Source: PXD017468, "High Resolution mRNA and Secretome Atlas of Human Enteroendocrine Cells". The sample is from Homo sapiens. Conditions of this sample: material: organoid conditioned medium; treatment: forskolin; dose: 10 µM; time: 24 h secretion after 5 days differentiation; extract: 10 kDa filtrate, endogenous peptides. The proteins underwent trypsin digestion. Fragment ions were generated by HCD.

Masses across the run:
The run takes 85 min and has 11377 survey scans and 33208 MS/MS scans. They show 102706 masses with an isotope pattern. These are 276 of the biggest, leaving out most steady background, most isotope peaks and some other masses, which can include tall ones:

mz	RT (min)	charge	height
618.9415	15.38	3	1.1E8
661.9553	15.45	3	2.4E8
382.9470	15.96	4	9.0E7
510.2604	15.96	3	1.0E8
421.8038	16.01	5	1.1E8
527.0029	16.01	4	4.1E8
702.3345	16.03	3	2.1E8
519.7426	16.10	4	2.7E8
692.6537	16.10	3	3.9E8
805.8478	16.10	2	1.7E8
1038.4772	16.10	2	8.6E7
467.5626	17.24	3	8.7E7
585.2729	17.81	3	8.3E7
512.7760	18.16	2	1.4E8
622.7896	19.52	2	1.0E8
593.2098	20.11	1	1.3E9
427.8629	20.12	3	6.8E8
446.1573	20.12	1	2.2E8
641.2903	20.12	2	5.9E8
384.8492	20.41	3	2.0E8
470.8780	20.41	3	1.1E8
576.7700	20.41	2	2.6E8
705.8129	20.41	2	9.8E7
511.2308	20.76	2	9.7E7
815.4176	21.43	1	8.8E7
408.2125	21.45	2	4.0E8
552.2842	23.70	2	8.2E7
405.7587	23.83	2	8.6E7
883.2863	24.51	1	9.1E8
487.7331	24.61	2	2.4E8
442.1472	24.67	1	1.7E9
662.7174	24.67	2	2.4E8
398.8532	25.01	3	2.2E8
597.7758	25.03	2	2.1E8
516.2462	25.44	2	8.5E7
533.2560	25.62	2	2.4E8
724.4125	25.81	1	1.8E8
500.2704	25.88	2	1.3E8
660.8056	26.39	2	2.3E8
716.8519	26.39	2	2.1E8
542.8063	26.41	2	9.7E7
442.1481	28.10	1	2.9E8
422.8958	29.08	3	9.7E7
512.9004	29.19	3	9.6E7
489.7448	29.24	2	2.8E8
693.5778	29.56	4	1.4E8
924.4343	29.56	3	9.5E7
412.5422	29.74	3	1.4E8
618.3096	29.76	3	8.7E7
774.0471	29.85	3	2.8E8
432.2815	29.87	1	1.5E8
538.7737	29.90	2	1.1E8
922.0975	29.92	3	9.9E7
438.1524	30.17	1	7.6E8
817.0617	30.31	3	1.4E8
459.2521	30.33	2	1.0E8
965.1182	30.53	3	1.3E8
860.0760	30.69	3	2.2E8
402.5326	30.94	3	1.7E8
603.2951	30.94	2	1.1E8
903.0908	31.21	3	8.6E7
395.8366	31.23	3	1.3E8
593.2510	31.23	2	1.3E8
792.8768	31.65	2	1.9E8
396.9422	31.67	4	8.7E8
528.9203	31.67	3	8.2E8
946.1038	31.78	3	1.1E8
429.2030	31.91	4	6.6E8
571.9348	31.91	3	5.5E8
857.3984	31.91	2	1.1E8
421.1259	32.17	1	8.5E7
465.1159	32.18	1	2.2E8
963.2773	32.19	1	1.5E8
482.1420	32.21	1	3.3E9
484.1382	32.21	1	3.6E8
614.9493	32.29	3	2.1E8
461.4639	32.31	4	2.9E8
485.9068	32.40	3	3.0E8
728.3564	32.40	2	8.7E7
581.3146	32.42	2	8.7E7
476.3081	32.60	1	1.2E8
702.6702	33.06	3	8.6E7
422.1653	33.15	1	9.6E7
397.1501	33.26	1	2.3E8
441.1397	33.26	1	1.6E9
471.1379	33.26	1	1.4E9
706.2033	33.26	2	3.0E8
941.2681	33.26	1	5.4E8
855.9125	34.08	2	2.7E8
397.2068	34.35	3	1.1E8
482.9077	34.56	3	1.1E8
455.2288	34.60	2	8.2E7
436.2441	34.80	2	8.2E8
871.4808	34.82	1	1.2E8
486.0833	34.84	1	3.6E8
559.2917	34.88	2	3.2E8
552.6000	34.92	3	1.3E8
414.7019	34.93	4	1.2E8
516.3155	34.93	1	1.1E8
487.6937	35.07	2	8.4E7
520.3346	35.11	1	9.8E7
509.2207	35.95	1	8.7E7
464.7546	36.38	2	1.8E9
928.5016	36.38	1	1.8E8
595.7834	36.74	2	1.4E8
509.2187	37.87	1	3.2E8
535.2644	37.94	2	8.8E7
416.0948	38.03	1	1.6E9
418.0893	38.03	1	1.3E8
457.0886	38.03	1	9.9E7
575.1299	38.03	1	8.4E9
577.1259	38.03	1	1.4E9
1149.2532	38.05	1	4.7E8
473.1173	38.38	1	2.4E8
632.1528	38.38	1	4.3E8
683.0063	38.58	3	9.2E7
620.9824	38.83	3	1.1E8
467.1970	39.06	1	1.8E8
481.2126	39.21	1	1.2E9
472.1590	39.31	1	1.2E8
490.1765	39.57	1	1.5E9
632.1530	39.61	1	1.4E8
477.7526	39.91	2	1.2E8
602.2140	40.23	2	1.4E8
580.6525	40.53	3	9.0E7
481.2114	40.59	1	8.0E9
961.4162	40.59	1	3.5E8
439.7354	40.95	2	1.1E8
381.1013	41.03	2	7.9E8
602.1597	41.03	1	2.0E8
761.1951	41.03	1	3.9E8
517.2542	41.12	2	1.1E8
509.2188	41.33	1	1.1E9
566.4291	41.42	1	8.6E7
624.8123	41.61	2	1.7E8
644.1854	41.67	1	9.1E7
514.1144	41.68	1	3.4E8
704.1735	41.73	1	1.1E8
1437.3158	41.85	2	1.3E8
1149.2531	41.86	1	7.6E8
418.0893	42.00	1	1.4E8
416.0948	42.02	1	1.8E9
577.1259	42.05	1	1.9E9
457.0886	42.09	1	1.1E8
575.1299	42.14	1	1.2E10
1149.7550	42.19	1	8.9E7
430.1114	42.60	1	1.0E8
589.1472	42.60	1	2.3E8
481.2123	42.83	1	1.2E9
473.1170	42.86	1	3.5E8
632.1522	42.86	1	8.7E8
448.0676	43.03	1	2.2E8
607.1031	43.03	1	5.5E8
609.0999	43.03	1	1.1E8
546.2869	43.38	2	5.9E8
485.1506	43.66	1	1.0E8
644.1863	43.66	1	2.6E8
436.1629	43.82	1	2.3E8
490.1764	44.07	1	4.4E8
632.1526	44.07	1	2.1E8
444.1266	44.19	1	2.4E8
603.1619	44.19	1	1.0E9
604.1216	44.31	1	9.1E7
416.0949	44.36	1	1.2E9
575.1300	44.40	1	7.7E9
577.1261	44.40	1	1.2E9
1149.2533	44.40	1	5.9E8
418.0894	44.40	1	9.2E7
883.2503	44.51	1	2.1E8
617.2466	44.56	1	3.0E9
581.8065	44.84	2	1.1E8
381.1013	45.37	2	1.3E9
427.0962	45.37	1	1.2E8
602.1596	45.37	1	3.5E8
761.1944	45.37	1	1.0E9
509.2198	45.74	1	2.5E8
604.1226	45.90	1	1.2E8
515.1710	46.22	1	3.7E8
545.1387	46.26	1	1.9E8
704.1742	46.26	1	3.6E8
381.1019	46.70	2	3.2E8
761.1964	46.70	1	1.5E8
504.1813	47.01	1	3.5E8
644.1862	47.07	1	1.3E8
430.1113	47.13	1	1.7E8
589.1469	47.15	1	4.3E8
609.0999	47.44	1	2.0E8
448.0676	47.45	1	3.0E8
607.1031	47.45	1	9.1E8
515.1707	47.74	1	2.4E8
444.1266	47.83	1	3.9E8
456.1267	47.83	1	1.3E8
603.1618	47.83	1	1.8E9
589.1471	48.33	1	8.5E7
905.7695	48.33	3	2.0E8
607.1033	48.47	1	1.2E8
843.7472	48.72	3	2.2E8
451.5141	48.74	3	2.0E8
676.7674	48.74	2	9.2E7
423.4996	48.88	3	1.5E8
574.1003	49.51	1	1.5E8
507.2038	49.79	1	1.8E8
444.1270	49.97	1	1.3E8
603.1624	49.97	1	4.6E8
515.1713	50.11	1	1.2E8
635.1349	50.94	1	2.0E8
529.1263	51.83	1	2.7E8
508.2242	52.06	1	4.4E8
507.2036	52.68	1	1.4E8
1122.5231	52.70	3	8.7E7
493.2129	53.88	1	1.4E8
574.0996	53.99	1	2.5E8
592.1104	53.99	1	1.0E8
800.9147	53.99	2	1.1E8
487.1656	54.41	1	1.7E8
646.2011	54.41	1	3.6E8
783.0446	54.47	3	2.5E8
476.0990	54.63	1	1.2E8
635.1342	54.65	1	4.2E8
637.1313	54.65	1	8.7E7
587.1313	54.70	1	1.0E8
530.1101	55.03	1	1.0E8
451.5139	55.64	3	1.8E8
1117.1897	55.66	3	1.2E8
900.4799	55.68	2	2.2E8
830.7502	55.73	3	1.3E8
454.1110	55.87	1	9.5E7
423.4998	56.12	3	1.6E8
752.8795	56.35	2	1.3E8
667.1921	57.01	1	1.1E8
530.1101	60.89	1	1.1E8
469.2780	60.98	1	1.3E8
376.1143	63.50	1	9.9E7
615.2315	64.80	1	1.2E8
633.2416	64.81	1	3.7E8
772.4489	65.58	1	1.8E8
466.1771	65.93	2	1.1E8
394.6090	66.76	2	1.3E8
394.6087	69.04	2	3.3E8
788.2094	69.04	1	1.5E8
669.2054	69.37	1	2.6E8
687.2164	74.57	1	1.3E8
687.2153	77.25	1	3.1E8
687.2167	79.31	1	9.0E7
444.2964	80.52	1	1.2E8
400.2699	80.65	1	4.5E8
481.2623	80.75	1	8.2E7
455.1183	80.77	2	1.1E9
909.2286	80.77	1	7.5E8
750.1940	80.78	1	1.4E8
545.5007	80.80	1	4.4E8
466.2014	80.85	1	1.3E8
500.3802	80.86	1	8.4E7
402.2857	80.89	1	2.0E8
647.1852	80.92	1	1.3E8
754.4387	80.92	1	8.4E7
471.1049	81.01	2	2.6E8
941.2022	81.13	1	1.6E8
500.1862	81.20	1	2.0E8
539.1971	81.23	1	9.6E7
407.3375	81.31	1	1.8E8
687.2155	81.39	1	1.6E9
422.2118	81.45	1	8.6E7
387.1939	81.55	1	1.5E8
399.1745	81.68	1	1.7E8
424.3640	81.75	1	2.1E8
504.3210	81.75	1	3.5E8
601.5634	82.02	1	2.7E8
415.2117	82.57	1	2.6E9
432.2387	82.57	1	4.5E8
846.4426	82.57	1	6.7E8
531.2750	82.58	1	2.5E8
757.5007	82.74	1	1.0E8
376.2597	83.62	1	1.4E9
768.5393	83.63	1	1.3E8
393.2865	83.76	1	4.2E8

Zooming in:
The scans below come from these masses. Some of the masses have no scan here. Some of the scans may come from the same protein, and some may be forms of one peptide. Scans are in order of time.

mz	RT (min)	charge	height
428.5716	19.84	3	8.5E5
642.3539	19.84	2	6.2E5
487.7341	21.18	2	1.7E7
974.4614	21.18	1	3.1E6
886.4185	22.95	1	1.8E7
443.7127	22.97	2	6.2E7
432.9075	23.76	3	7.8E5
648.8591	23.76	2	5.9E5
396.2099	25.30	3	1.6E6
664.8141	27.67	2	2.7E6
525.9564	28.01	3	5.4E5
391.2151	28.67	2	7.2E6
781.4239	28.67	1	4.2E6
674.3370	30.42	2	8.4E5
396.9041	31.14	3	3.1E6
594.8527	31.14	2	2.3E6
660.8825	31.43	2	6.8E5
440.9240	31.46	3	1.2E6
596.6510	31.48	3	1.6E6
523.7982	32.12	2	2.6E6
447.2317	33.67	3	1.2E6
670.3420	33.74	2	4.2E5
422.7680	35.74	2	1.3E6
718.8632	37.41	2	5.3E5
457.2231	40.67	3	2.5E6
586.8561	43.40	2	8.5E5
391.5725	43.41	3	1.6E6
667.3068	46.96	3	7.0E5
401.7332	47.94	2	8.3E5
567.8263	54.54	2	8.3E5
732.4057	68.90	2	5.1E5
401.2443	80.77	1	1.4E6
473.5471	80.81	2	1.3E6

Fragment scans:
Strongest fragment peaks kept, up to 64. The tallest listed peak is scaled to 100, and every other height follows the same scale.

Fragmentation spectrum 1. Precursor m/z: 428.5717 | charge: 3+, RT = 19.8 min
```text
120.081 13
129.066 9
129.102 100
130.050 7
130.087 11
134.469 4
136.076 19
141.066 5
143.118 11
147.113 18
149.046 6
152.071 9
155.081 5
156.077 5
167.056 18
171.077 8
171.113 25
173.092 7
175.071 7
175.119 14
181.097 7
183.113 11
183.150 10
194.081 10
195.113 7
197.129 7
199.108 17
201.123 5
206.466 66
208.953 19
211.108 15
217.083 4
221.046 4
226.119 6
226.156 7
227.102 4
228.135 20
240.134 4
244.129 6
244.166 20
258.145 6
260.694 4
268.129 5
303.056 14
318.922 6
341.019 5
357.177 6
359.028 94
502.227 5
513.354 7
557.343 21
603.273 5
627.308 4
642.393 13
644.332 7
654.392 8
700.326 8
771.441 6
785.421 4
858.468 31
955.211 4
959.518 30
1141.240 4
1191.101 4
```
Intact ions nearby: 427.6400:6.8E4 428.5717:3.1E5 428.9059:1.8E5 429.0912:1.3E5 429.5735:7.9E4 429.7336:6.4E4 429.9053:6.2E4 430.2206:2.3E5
Match: VQPTSEERIPK [99%]
From: Septin-9 (SEPTIN9, Q9UHD8)
Peak annotations: 129.10: y1-H2O+, 858.47: y7+, 959.52: y8+, 244.17: y2+, 228.14: b2+, 147.11: y1+, 211.11: b2-NH3+, 642.39: y5+, 130.09: y1-NH3+, 700.33: internal PTSEER, 226.16: y2-H2O+, 513.35: y4+, 771.44: y6+, 502.23: internal SEER

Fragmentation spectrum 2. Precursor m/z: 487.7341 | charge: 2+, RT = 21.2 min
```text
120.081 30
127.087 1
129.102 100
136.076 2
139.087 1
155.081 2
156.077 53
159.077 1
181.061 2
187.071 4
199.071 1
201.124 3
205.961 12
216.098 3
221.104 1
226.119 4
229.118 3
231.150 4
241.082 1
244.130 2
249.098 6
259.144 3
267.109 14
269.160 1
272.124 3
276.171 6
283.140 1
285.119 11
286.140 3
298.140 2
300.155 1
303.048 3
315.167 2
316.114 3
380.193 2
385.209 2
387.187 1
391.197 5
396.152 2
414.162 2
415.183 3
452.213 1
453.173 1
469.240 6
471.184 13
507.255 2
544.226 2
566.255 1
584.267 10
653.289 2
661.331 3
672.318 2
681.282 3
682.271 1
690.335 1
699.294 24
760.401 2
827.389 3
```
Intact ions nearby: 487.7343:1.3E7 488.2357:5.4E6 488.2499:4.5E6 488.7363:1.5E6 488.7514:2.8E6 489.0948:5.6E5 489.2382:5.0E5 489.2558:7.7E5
Match: FKDLGEEH [99%]
From: Albumin (ALB, P02769, Bos taurus), a common contaminant
Peak annotations: 156.08: y1+, 120.08: imm(F), 699.29: y6+, 267.11: y2-H2O+, 471.18: y4+, 285.12: y2+, 584.27: y5+, 276.17: b2+, 391.20: b3+, 187.07: internal GE, 201.12: internal DL-CO, 229.12: internal DL, 681.28: y6-H2O+, 286.14: internal DLG, 415.18: internal DLGE, 259.14: b2-NH3+, 827.39: y7+, 316.11: internal GEE, 414.16: y3+, 244.13: b4-NH3++, 396.15: y3-H2O+, 566.26: y5-H2O+, 453.17: y4-H2O+, 300.16: internal LGE, 159.08: internal GE-CO

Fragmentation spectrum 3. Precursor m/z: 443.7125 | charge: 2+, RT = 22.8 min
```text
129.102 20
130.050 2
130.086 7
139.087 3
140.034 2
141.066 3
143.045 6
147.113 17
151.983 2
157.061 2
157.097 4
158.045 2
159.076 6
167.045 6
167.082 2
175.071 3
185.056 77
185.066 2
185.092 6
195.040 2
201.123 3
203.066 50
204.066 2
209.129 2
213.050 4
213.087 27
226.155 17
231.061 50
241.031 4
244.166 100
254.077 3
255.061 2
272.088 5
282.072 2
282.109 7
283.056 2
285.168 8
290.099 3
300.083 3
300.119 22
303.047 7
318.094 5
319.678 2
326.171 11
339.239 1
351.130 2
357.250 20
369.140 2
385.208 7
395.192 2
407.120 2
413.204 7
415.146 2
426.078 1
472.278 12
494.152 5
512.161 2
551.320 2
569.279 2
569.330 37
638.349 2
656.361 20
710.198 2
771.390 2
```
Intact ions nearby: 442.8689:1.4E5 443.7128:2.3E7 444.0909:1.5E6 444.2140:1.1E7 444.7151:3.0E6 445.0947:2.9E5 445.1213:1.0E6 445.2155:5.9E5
Match: DDSPDLPK [99%]
From: Albumin (ALB, P02769, Bos taurus), a common contaminant
Peak annotations: 244.17: y2+, 203.07: a2+, 231.06: b2+, 569.33: y5+, 213.09: internal PD, 300.12: internal DSP, 656.36: y6+, 357.25: y3+, 129.10: y1-H2O+, 226.16: y2-H2O+, 147.11: y1+, 472.28: y4+, 326.17: internal PDL, 285.17: y5++, 130.09: y1-NH3+, 282.11: internal DSP-H2O, 413.20: internal SPDL, 185.09: internal SP, 318.09: b3+, 157.10: internal SP-CO, 213.05: b2-H2O+, 300.08: b3-H2O+, 290.10: a3+, 551.32: y5-H2O+, 319.68: y6-H2O++, 771.39: y7+, 167.08: internal SP-H2O, 638.35: y6-H2O+, 512.16: b5-H2O+, 415.15: b4+, 339.24: y3-H2O+

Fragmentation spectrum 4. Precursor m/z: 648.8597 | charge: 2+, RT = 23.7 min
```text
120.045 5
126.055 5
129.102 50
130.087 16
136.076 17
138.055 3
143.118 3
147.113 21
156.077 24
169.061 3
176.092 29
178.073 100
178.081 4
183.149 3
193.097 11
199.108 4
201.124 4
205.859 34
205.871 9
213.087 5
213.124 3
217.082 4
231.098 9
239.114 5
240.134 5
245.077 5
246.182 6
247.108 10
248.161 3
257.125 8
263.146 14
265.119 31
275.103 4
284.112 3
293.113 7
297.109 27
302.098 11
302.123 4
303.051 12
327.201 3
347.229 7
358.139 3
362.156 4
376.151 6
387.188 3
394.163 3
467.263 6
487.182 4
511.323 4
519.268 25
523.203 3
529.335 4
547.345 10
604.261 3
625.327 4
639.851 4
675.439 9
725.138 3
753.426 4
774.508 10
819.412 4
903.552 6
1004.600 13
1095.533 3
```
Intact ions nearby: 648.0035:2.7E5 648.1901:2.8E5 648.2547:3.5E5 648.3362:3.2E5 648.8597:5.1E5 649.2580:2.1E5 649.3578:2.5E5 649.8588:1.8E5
Match: EYTEVKTVTVK [99%]
From: Aldehyde dehydrogenase 1A1 (ALDH1A1, P00352)
Peak annotations: 129.10: y1-H2O+, 265.12: a2+, 147.11: y1+, 136.08: imm(Y), 130.09: y1-NH3+, 1004.60: y9+, 774.51: y7+, 547.35: y5+, 675.44: y6+, 347.23: y3+, 293.11: b2+, 246.18: y2+, 376.15: b3-H2O+, 903.55: y8+, 639.85: parent-H2O++, 275.10: b2-H2O+, 529.34: y5-H2O+, 523.20: b4+, 604.26: b5-H2O+, 394.16: b3+

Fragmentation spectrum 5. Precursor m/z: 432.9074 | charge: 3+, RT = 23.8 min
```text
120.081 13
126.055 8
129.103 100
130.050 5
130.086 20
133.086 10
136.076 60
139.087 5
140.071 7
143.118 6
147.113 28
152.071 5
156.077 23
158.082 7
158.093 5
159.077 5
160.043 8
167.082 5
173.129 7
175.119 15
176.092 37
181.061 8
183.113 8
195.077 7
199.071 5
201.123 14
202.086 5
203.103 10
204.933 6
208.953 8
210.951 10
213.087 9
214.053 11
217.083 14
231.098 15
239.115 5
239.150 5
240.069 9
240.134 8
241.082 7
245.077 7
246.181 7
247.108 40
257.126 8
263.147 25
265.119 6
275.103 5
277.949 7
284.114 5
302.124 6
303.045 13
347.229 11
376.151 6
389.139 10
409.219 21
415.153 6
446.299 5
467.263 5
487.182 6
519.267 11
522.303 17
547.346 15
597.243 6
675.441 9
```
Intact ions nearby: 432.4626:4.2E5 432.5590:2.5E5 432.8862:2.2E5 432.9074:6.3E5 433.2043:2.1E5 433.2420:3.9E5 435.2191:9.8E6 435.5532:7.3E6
Same neutral mass as scan 4, in a different charge state and at about the same time. Shared peaks include that scan's y1+, y2+, y3+, y5+ and y6+.
Match: EYTEVKTVTVK [99%]
From: Aldehyde dehydrogenase 1A1 (ALDH1A1, P00352)
Peak annotations: 129.10: y1-H2O+, 136.08: imm(Y), 147.11: y1+, 130.09: y1-NH3+, 547.35: y5+, 347.23: y3+, 675.44: y6+, 246.18: y2+, 376.15: b3-H2O+, 265.12: a2+, 275.10: b2-H2O+, 446.30: y4+

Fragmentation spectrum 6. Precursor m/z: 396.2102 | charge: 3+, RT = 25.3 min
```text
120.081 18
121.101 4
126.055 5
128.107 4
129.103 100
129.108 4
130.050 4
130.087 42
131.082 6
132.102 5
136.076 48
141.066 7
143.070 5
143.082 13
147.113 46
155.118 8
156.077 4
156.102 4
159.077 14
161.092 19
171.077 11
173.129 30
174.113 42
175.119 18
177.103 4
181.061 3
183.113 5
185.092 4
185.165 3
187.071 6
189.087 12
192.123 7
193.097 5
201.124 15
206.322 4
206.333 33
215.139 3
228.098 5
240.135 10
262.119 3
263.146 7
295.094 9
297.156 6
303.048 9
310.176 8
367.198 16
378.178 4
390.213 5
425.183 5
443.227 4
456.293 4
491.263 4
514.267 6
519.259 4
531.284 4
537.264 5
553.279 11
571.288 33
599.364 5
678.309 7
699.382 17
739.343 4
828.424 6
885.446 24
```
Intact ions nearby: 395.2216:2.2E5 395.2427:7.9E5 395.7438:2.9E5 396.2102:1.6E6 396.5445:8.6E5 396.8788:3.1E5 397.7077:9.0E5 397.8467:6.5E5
Match: LSTGEKGFGYK [99%]
From: Peptidyl-prolyl cis-trans isomerase A (PPIA, P62937)
Peak annotations: 129.10: y1-H2O+, 136.08: imm(Y), 147.11: y1+, 130.09: y1-NH3+, 571.29: y5+, 173.13: a2+, 885.45: y8+, 161.09: internal ST-CO, 120.08: imm(F), 699.38: y6+, 367.20: y3+, 201.12: b2+, 159.08: internal TG, 189.09: internal ST, 171.08: internal ST-H2O, 310.18: y2+, 141.07: internal TG-H2O, 828.42: y7+, 514.27: y4+, 187.07: internal GE, 131.08: internal TG-CO, 537.26: y10++, 425.18: internal GFGY, 390.21: internal KGFG, 183.11: b2-H2O+, 443.23: y8++, 262.12: internal GFG

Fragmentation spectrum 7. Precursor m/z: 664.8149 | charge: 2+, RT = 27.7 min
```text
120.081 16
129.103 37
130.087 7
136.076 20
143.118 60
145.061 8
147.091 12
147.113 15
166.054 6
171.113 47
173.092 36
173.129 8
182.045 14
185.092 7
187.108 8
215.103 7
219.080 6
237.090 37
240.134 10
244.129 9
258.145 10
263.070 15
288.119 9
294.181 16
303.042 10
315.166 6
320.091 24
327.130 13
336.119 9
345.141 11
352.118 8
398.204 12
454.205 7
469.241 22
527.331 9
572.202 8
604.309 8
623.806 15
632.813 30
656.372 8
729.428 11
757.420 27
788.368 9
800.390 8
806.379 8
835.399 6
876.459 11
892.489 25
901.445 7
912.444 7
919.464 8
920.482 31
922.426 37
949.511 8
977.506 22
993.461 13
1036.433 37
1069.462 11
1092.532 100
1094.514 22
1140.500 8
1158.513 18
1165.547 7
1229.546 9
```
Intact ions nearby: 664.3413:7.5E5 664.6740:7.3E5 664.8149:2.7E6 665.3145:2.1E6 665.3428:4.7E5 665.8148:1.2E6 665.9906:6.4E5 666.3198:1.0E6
Match: VASLRETYGDM[Oxidation]A [99%]
From: Albumin (ALB, P02769, Bos taurus), a common contaminant
Peak annotations: 1092.53: b10+, 143.12: a2+, 171.11: b2+, 237.09: y2+, 173.09: y2-CH4SO+, 920.48: b8+, 632.81: parent-CH4SO++, 757.42: b7+, 892.49: a8+, 320.09: internal GDM[Oxidation], 1094.51: y10-CH4SO+, 977.51: b9+, 136.08: imm(Y), 1158.51: y10+, 263.07: internal DM[Oxidation], 729.43: a7+, 345.14: y4-CH4SO+, 258.15: b3+, 240.13: b3-H2O+, 1229.55: y11+, 288.12: y3-CH4SO+, 336.12: internal YGD, 527.33: b5+, 352.12: y3+, 656.37: b6+, 1140.50: y10-H2O+, 949.51: a9+, 572.20: y5+, 1165.55: y11-CH4SO+, 219.08: y2-H2O+

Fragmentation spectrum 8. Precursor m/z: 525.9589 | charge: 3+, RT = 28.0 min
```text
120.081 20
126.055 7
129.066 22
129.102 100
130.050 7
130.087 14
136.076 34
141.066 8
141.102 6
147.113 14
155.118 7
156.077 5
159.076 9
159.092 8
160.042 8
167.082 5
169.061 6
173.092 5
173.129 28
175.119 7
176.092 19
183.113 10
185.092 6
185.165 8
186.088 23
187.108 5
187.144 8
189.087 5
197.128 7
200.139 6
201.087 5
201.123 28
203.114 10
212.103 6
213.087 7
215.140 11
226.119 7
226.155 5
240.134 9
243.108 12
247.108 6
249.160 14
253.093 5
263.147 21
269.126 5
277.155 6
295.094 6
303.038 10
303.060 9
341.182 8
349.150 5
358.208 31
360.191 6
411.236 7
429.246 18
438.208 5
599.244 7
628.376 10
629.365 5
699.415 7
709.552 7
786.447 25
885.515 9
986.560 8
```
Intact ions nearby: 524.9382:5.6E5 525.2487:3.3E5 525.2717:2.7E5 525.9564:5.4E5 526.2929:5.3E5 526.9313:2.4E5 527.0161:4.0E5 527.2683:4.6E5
Match: AGGQYLTVSAAKAPGGK [99%]
From: Nephronectin (NPNT, Q6UXI9)
Peak annotations: 129.10: y1-H2O+, 136.08: imm(Y), 358.21: y4+, 786.45: y9+, 186.09: b3+, 129.07: b2+, 429.25: y5+, 147.11: y1+, 130.09: y1-NH3+, 243.11: internal GGQ, 628.38: y7+, 885.52: y10+, 986.56: y11+, 341.18: y4-NH3+, 699.42: y8+, 226.12: internal APG, 212.10: internal PGG, 349.15: internal GQY, 187.11: y2-NH3+

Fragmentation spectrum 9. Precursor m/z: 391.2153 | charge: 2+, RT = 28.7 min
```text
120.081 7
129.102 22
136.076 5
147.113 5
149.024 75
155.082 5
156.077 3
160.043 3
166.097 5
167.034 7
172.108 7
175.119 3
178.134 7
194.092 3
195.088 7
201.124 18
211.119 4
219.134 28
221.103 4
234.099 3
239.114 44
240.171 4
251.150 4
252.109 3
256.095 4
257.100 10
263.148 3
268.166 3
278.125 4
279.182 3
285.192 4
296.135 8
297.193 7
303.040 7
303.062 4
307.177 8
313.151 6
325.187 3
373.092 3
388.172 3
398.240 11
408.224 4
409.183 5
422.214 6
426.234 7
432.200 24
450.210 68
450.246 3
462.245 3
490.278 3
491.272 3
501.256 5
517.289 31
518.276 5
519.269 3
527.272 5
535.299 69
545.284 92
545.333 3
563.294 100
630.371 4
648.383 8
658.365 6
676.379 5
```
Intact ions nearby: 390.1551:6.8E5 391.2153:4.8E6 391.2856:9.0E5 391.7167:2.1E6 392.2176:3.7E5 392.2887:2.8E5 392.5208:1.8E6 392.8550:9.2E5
Match: HTGPGILS [85%] / HTGPGLLS [10%]
Mass alone cannot separate the I and L versions.
From: Peptidyl-prolyl cis-trans isomerase A (PPIA, P62937) (or a close relative)
Peak annotations for the leading candidate: 563.29: b6+, 545.28: b6-H2O+, 535.30: a6+, 450.21: b5+, 239.11: b2+, 219.13: y2+, 432.20: b5-H2O+, 201.12: y2-H2O+, 296.14: b3+, 648.38: a7+, 422.21: a5+, 658.37: b7-H2O+, 313.15: internal TGPG, 155.08: internal GP, 676.38: b7+, 221.10: b2-H2O+, 211.12: a2+, 278.13: b3-H2O+, 325.19: internal GPGI, 268.17: internal PGI

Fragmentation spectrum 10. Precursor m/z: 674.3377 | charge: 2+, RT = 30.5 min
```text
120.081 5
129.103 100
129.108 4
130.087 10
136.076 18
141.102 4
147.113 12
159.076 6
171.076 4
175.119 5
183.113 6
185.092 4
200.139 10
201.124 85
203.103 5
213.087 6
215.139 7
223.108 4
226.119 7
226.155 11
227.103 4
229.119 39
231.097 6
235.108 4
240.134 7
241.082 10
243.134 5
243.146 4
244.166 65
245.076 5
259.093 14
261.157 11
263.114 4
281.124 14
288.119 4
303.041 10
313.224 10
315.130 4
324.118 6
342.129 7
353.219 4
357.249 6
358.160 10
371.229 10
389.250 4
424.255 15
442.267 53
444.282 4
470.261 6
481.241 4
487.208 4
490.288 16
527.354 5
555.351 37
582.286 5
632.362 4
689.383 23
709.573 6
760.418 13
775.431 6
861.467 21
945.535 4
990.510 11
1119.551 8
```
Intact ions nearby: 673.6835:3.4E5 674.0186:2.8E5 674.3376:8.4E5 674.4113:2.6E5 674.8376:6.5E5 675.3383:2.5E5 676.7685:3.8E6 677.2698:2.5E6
Match: DLEETAGSTSIPK [99%]
From: Nucleolar protein 56 (NOP56, O00567)
Peak annotations: 129.10: y1-H2O+, 201.12: a2+, 244.17: y2+, 229.12: b2+, 689.38: y7+, 861.47: y9+, 760.42: y8+, 147.11: y1+, 990.51: y10+, 226.16: y2-H2O+, 130.09: y1-NH3+, 358.16: b3+, 1119.55: y11+, 357.25: y3+, 487.21: b4+, 632.36: y6+, 444.28: y4+

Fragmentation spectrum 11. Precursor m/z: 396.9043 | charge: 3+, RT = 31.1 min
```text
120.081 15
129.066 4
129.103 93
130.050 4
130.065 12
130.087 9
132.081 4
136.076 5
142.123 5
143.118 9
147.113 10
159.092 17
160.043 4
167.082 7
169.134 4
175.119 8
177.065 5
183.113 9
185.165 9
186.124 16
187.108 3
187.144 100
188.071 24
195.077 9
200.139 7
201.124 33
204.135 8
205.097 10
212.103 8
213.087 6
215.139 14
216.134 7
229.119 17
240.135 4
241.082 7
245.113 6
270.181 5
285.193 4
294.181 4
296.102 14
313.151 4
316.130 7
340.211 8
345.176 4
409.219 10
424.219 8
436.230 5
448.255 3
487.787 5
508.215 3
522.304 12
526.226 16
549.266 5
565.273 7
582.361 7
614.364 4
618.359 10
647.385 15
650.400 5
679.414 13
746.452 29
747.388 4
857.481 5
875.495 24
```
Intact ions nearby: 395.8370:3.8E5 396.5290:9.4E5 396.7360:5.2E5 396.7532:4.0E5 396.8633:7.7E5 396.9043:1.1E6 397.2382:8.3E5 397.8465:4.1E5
Match: TLVEVSRSLGK [99%]
From: Albumin (ALB, P02769, Bos taurus), a common contaminant
Peak annotations: 187.14: a2+, 129.10: y1-H2O+, 746.45: y7+, 875.50: y8+, 186.12: y2-H2O+, 647.39: y6+, 215.14: b2+, 147.11: y1+, 130.09: y1-NH3+, 204.14: y2+, 487.79: y9++, 857.48: y8-H2O+, 187.11: y2-NH3+

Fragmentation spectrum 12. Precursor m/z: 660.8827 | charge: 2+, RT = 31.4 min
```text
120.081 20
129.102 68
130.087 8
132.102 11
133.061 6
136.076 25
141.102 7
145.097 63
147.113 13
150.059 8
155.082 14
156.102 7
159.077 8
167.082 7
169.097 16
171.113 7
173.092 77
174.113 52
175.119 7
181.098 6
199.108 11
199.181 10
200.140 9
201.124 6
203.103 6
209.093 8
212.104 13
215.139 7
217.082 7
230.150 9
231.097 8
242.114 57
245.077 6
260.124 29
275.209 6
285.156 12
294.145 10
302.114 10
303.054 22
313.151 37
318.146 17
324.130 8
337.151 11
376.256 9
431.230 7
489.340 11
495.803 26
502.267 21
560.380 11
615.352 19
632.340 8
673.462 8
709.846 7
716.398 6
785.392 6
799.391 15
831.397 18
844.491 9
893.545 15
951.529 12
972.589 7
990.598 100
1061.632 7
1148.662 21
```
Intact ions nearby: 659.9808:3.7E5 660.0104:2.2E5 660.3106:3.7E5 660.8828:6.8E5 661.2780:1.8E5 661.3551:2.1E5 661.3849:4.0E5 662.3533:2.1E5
Match: TASAPGYLAITKK [99%]
From: Carboxypeptidase E (CPE, P16870)
Peak annotations: 990.60: y9+, 173.09: b2+, 129.10: y1-H2O+, 145.10: a2+, 242.11: b3-H2O+, 313.15: b4-H2O+, 260.12: b3+, 495.80: y9++, 136.08: imm(Y), 502.27: internal PGYLA, 1148.66: y11+, 615.35: internal PGYLAI, 318.15: internal PGY, 169.10: internal AP, 893.55: y8+, 155.08: b2-H2O+, 147.11: y1+, 489.34: y4+, 560.38: y5+, 376.26: y3+, 230.15: internal TK, 673.46: y6+, 130.09: y1-NH3+, 159.08: internal AS, 215.14: internal IT, 431.23: internal PGYL, 141.10: internal AP-CO, 972.59: y9-H2O+, 1061.63: y10+, 275.21: y2+

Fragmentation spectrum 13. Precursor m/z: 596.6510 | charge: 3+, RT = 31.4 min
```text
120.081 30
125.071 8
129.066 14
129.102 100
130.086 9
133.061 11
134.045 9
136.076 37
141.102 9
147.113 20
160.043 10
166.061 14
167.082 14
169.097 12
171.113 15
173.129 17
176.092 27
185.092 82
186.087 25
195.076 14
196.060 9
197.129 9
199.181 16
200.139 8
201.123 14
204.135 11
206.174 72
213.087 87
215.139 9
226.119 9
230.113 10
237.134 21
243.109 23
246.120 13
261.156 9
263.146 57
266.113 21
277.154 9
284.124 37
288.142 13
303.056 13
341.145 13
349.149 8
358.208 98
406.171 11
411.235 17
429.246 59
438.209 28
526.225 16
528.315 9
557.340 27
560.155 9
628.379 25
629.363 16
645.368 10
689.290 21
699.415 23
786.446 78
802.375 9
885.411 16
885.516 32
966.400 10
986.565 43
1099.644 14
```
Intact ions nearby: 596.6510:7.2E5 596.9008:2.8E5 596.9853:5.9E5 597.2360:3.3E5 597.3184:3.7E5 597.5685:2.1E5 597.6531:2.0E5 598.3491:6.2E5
Against scan 8, the neutral mass is about 212.08 Da heavier. Recurring here: scan 8's y1+, y4+, y5+, y7+, y8+, y9+, y10+ and y11+. Shifted by that mass: that scan's b2+ to 341.15 (b4+ here).
Match: DPAGGQYLTVSAAKAPGGK [98%]
From: Nephronectin (NPNT, Q6UXI9)
Peak annotations: 129.10: y1-H2O+, 358.21: y4+, 213.09: b2+, 185.09: a2+, 786.45: y9+, 429.25: y5+, 986.57: y11+, 284.12: b3+, 136.08: imm(Y), 885.52: y10+, 557.34: y6+, 628.38: y7+, 186.09: internal GQ, 243.11: internal GGQ, 699.42: y8+, 689.29: b7+, 266.11: b3-H2O+, 147.11: y1+, 173.13: internal TV-CO, 885.41: b9-H2O+, 526.23: b6+, 129.07: internal AG, 201.12: internal TV, 195.08: b2-H2O+, 1099.64: y12+, 341.15: b4+, 169.10: internal PA, 406.17: internal GGQY, 204.14: y2+, 230.11: internal SAA, 277.15: internal YL, 141.10: internal PA-CO, 261.16: y3+, 226.12: internal PAG, 215.14: internal LT, 130.09: y1-NH3+, 802.38: b8+, 197.13: internal LT-H2O, 200.14: internal AK, 349.15: internal GQY

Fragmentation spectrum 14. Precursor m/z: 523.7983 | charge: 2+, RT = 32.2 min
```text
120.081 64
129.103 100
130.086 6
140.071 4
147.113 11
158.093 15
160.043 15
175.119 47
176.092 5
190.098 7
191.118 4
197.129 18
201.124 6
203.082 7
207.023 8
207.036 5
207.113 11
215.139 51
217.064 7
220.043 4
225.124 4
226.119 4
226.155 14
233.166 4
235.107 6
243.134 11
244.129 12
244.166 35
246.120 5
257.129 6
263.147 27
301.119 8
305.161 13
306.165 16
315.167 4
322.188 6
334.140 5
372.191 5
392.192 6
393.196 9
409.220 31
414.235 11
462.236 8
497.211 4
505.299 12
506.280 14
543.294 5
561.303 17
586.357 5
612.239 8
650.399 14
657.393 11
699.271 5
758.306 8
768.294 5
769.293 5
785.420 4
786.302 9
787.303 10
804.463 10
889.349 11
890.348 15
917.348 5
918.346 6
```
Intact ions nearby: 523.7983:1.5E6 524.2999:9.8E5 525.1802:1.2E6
Match: ELFADKVPK [99%]
From: Peptidyl-prolyl cis-trans isomerase A (PPIA, P62937)
Peak annotations: 129.10: y1-H2O+, 120.08: imm(F), 215.14: a2+, 244.17: y2+, 226.16: y2-H2O+, 147.11: y1+, 243.13: b2+, 657.39: y6+, 414.24: internal ADKV, 804.46: y7+, 462.24: internal FADK, 130.09: y1-NH3+, 334.14: internal FAD, 586.36: y5+, 372.19: b3-H2O+, 785.42: b7-H2O+, 315.17: internal ADK, 225.12: b2-H2O+

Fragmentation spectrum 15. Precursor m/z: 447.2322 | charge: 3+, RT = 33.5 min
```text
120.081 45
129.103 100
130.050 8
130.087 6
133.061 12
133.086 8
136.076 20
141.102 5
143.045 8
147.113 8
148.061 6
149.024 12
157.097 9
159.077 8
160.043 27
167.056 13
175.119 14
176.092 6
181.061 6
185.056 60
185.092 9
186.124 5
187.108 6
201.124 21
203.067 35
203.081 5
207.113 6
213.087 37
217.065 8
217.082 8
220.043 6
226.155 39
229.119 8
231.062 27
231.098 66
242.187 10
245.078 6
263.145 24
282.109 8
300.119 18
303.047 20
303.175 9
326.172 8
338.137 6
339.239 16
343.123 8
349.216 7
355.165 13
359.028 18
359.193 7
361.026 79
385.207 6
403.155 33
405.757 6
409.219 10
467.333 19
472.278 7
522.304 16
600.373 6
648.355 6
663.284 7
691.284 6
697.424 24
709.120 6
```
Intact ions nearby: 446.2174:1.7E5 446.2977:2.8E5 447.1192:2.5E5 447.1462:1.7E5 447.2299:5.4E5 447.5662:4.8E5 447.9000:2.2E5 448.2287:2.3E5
Against scan 3, this peptide measures about 453.26 Da heavier. The peaks in common include that scan's b2+. Moved by the same mass: that scan's y1+ to 600.37 (y5+ here), y2+ to 697.42 (y6+ here).
Match: DDSPDLPKLKPD [99%]
From: Albumin (ALB, P02769, Bos taurus), a common contaminant
Peak annotations: 231.10: y2+, 213.09: y2-H2O+, 203.07: a2+, 231.06: b2+, 697.42: y6+, 467.33: internal PKLK, 300.12: internal DSP, 339.24: internal LPK, 326.17: internal PDL, 282.11: internal DSP-H2O, 472.28: y4+, 359.19: y3+, 349.22: y6++, 600.37: y5+, 405.76: y7++

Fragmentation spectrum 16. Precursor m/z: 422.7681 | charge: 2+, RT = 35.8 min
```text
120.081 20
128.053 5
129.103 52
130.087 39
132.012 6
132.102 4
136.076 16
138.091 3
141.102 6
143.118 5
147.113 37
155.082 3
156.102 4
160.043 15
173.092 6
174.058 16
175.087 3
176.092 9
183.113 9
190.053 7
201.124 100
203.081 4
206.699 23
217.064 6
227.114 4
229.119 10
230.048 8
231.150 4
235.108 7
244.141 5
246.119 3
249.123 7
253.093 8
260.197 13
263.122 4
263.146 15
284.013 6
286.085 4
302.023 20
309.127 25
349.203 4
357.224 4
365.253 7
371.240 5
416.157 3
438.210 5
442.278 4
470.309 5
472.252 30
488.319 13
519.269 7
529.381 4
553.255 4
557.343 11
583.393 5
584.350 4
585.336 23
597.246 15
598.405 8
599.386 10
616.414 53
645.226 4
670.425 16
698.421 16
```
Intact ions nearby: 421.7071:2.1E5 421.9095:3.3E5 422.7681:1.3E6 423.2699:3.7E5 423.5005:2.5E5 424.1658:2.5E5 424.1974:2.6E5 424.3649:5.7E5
Match: DLSRILK [98%]
From: Large ribosomal subunit protein uL4 (RPL4, P36578) (or a close relative)
Peak annotations: 201.12: a2+, 616.41: y5+, 129.10: y1-H2O+, 130.09: y1-NH3+, 147.11: y1+, 472.25: b4+, 585.34: b5+, 670.43: a6+, 698.42: b6+, 260.20: y2+, 557.34: a5+, 229.12: b2+, 599.39: y5-NH3+, 598.41: y5-H2O+, 365.25: y6++, 470.31: internal LSRI, 244.14: internal SR, 357.22: internal LSR, 529.38: y4+

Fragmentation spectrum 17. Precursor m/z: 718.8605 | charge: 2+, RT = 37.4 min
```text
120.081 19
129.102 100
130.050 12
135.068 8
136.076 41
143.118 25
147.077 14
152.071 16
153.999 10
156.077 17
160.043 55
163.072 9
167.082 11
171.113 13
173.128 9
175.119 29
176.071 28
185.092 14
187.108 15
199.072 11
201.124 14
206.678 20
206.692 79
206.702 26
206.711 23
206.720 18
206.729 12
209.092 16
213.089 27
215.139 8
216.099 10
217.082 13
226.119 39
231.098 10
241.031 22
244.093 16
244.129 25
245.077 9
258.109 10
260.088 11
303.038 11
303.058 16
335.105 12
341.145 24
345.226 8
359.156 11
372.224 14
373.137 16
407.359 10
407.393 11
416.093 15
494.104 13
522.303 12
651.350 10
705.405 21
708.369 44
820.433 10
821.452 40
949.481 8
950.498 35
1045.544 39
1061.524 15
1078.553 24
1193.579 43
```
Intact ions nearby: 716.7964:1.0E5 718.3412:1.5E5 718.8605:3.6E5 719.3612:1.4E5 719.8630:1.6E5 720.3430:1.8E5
Match: DKDQELGEYLAR [99%]
From: Secretogranin-2 (SCG2, P13521)
Peak annotations: 708.37: y6+, 1193.58: y10+, 136.08: imm(Y), 821.45: y7+, 226.12: b2-H2O+, 950.50: y8+, 175.12: y1+, 244.13: b2+, 1078.55: y9+, 341.15: b3-H2O+, 373.14: internal DQE, 1061.52: y9-NH3+, 522.30: y4+, 359.16: b3+, 651.35: y5+

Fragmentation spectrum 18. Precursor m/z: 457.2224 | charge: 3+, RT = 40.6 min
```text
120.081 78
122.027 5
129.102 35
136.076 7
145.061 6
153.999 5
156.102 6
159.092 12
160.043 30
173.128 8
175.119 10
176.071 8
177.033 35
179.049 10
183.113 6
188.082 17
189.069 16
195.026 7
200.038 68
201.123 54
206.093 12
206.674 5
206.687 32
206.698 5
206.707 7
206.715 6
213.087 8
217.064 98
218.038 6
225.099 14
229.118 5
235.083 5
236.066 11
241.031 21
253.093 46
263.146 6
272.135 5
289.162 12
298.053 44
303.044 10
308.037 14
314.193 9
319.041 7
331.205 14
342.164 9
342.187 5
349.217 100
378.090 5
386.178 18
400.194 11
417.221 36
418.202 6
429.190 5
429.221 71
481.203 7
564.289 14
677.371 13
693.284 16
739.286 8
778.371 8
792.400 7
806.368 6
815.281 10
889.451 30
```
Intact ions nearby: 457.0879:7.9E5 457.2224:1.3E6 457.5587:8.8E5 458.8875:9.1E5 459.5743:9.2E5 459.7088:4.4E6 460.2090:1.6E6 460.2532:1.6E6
Match: DLDHPDLFQNR [99%]
From: Secretogranin-2 (SCG2, P13521)
Peak annotations: 120.08: imm(F), 201.12: a2+, 417.22: y3+, 889.45: y7+, 693.28: b6+, 564.29: y4+, 677.37: y5+, 289.16: y2+, 400.19: y3-NH3+, 175.12: y1+, 778.37: a7+, 792.40: y6+, 481.20: b4+, 806.37: b7+, 272.14: y2-NH3+, 229.12: b2+

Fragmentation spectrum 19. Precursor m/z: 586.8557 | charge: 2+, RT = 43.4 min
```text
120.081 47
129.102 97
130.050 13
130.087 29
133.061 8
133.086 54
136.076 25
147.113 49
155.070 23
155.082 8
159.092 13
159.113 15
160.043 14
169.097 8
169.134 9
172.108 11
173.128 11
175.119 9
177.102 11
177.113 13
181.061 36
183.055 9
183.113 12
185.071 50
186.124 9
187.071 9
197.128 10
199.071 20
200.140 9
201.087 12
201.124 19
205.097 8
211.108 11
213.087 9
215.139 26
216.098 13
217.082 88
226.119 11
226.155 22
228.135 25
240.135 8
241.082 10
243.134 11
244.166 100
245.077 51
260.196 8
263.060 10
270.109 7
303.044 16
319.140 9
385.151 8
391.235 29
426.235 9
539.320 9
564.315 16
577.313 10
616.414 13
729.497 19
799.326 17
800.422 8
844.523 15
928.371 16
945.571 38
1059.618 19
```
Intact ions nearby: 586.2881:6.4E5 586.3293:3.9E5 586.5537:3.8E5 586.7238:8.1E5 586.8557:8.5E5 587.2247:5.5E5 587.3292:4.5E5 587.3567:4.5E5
Against scan 16, the neutral mass is about 328.18 Da heavier. Recurring here: that scan's y1+, y2+ and y5+. Moved by the same mass: scan 16's b4+ to 800.42 (b7+ here).
Match: INTDLSRILK [99%]
From: Large ribosomal subunit protein uL4 (RPL4, P36578)
Peak annotations: 129.10: y1-H2O+, 147.11: y1+, 945.57: y8+, 130.09: y1-NH3+, 228.14: b2+, 729.50: y6+, 1059.62: y9+, 844.52: y7+, 616.41: y5+, 211.11: b2-NH3+, 200.14: a2+, 260.20: y2+, 800.42: b7+

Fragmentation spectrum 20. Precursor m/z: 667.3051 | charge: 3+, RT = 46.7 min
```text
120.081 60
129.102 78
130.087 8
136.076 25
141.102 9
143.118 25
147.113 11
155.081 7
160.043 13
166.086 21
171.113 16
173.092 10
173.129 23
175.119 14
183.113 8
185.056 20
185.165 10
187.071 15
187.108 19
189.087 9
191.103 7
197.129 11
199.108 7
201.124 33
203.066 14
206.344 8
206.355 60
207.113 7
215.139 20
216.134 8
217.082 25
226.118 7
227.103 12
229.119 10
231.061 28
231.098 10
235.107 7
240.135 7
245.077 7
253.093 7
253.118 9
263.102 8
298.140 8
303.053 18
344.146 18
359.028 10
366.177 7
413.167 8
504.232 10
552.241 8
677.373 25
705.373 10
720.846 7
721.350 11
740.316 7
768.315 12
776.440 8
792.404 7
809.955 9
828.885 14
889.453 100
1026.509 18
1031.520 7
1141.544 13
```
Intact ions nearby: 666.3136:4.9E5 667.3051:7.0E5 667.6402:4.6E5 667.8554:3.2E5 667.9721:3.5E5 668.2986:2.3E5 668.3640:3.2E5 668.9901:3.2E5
Compared with scan 18, the neutral mass is about 630.25 Da heavier. Shared peaks include scan 18's y1+, y5+, y6+ and y7+.
Match: DDISEADLDHPDLFQNR [99%]
From: Secretogranin-2 (SCG2, P13521)
Peak annotations: 889.45: y7+, 120.08: imm(F), 231.06: b2+, 677.37: y5+, 1026.51: y8+, 344.15: b3+, 203.07: a2+, 828.89: y14++, 175.12: y1+, 1141.54: y9+, 721.35: y12++ iso1, 413.17: b4-H2O+, 720.85: y12++, 366.18: internal LDH, 792.40: y6+

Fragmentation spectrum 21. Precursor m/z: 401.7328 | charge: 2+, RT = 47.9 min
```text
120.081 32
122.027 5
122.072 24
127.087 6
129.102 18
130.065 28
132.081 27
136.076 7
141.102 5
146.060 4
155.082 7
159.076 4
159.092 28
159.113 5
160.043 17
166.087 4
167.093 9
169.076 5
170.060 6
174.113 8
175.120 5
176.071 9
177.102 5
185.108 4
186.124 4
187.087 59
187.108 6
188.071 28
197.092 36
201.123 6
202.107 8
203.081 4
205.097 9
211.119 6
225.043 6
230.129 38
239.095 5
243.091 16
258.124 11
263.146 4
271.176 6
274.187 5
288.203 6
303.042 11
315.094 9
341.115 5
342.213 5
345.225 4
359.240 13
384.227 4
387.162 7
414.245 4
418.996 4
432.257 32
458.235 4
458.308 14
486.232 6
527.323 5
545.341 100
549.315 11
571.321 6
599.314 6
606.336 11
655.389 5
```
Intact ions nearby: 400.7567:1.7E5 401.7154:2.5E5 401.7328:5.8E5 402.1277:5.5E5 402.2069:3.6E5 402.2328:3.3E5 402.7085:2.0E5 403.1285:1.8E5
Match: AWSVARL [95%]
From: Albumin (ALB, P02769, Bos taurus), a common contaminant
Peak annotations: 545.34: y5+, 230.13: a2+, 159.09: imm(W), 458.31: y4+, 359.24: y3+, 258.12: b2+, 271.18: y2-NH3+, 288.20: y2+, 342.21: y3-NH3+, 414.25: internal SVAR

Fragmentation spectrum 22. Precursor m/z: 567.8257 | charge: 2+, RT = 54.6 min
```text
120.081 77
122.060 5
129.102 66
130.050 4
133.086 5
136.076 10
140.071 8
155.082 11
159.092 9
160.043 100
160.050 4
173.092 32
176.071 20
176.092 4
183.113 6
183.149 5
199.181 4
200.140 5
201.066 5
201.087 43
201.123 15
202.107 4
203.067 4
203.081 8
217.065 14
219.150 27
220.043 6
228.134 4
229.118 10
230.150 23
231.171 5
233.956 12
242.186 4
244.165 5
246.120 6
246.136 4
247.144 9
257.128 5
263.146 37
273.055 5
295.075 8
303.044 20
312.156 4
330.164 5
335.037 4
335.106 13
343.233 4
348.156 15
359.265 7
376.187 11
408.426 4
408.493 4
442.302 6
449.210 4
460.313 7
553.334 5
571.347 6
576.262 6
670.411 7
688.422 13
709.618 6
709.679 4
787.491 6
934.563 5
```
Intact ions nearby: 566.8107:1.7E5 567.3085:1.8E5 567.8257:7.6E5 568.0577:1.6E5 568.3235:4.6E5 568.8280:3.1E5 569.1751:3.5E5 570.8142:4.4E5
Match: AEFVEVTKLV [99%]
From: Albumin (ALB, P02769, Bos taurus), a common contaminant
Peak annotations: 120.08: imm(F), 201.09: b2+, 173.09: a2+, 348.16: b3+, 688.42: y6+, 376.19: internal EFV, 359.27: y3+, 460.31: y4+, 670.41: y6-H2O+, 442.30: y4-H2O+, 787.49: y7+, 576.26: b5+, 934.56: y8+, 231.17: y2+, 330.16: internal EVT, 312.16: internal EVT-H2O, 343.23: internal TKL

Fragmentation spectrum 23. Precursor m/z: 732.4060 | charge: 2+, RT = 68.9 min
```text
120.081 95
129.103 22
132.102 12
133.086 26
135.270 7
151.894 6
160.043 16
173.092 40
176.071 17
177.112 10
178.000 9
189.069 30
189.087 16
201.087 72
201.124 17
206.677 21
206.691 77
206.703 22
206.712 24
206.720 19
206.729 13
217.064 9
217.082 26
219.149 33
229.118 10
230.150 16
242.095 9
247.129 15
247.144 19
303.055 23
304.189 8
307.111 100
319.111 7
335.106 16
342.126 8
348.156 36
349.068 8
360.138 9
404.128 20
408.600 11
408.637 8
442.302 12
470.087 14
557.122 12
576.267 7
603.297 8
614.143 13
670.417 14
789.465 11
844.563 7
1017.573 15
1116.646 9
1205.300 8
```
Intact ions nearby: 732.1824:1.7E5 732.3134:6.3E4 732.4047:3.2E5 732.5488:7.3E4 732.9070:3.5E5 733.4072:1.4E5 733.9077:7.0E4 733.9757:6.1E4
Relative to scan 22, the neutral mass is about 329.16 Da heavier. Recurring here: that scan's b2+, b3+ and b5+. Shifted by that mass: scan 22's y4+ to 789.47 (y7+ here).
Match: AEFVEVTKLVTDL [99%]
From: Albumin (ALB, P02769, Bos taurus), a common contaminant
Peak annotations: 120.08: imm(F), 201.09: b2+, 173.09: a2+, 348.16: b3+, 247.13: y2+, 1017.57: b9+, 670.42: y6-H2O+, 442.30: internal VTKL, 132.10: y1+, 789.47: y7+, 229.12: y2-H2O+, 576.27: b5+

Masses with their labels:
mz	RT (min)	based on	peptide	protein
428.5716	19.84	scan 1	VQPTSEERIPK	SEPTIN9
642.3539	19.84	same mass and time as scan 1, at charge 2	VQPTSEERIPK	SEPTIN9
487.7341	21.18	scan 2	FKDLGEEH	ALB of Bos taurus, a contaminant
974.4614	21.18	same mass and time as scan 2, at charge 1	FKDLGEEH	ALB of Bos taurus, a contaminant
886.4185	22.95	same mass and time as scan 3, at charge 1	DDSPDLPK	ALB of Bos taurus, a contaminant
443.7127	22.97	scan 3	DDSPDLPK	ALB of Bos taurus, a contaminant
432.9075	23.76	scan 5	EYTEVKTVTVK	ALDH1A1
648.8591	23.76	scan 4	EYTEVKTVTVK	ALDH1A1
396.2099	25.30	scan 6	LSTGEKGFGYK	PPIA
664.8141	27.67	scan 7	VASLRETYGDM[Oxidation]A	ALB of Bos taurus, a contaminant
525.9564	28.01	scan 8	AGGQYLTVSAAKAPGGK	NPNT
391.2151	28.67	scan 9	HTGPGILS	PPIA (or a close relative)
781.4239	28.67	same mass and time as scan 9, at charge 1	HTGPGILS	PPIA (or a close relative)
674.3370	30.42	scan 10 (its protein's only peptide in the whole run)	DLEETAGSTSIPK	NOP56 (rests on one peptide)
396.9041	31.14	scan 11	TLVEVSRSLGK	ALB of Bos taurus, a contaminant
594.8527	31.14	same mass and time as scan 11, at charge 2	TLVEVSRSLGK	ALB of Bos taurus, a contaminant
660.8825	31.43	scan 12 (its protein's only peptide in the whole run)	TASAPGYLAITKK	CPE (rests on one peptide)
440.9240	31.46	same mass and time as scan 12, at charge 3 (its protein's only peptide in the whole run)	TASAPGYLAITKK	CPE (rests on one peptide)
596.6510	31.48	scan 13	DPAGGQYLTVSAAKAPGGK	NPNT
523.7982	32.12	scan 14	ELFADKVPK	PPIA
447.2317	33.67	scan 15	DDSPDLPKLKPD	ALB of Bos taurus, a contaminant
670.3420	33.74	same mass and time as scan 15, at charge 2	DDSPDLPKLKPD	ALB of Bos taurus, a contaminant
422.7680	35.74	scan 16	DLSRILK	RPL4 (or a close relative)
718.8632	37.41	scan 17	DKDQELGEYLAR	SCG2
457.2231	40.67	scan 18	DLDHPDLFQNR	SCG2
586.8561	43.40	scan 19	INTDLSRILK	RPL4
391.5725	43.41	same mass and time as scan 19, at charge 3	INTDLSRILK	RPL4
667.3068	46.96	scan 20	DDISEADLDHPDLFQNR	SCG2
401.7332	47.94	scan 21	AWSVARL	ALB of Bos taurus, a contaminant
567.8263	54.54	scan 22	AEFVEVTKLV	ALB of Bos taurus, a contaminant
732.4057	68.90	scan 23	AEFVEVTKLVTDL	ALB of Bos taurus, a contaminant
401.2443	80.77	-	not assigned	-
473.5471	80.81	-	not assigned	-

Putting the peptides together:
- Scans 2, 3, 7, 11, 15, 21, 22 and 23: 8 peptides of Albumin (ALB, P02769, Bos taurus), a common contaminant. These scans cover residues 35-42, 101-112, 131-142, 236-242, 249-261 and 445-455 of its 607 residues.
- Scans 6, 9 and 14: 3 peptides of Peptidyl-prolyl cis-trans isomerase A (PPIA, P62937). These scans cover residues 23-31, 39-49 and 92-99 of its 165 residues. 1 of the peptides could also come from a close relative.
- Scans 8 and 13: 2 peptides of Nephronectin (NPNT, Q6UXI9). These scans cover residues 446-464 of its 565 residues.
- Scans 16 and 19: 2 peptides of Large ribosomal subunit protein uL4 (RPL4, P36578). These scans cover residues 285-294 of its 427 residues. 1 of the peptides could also come from a close relative.
- Scans 17, 18 and 20: 3 peptides of Secretogranin-2 (SCG2, P13521). These scans cover residues 392-408 and 499-510 of its 617 residues.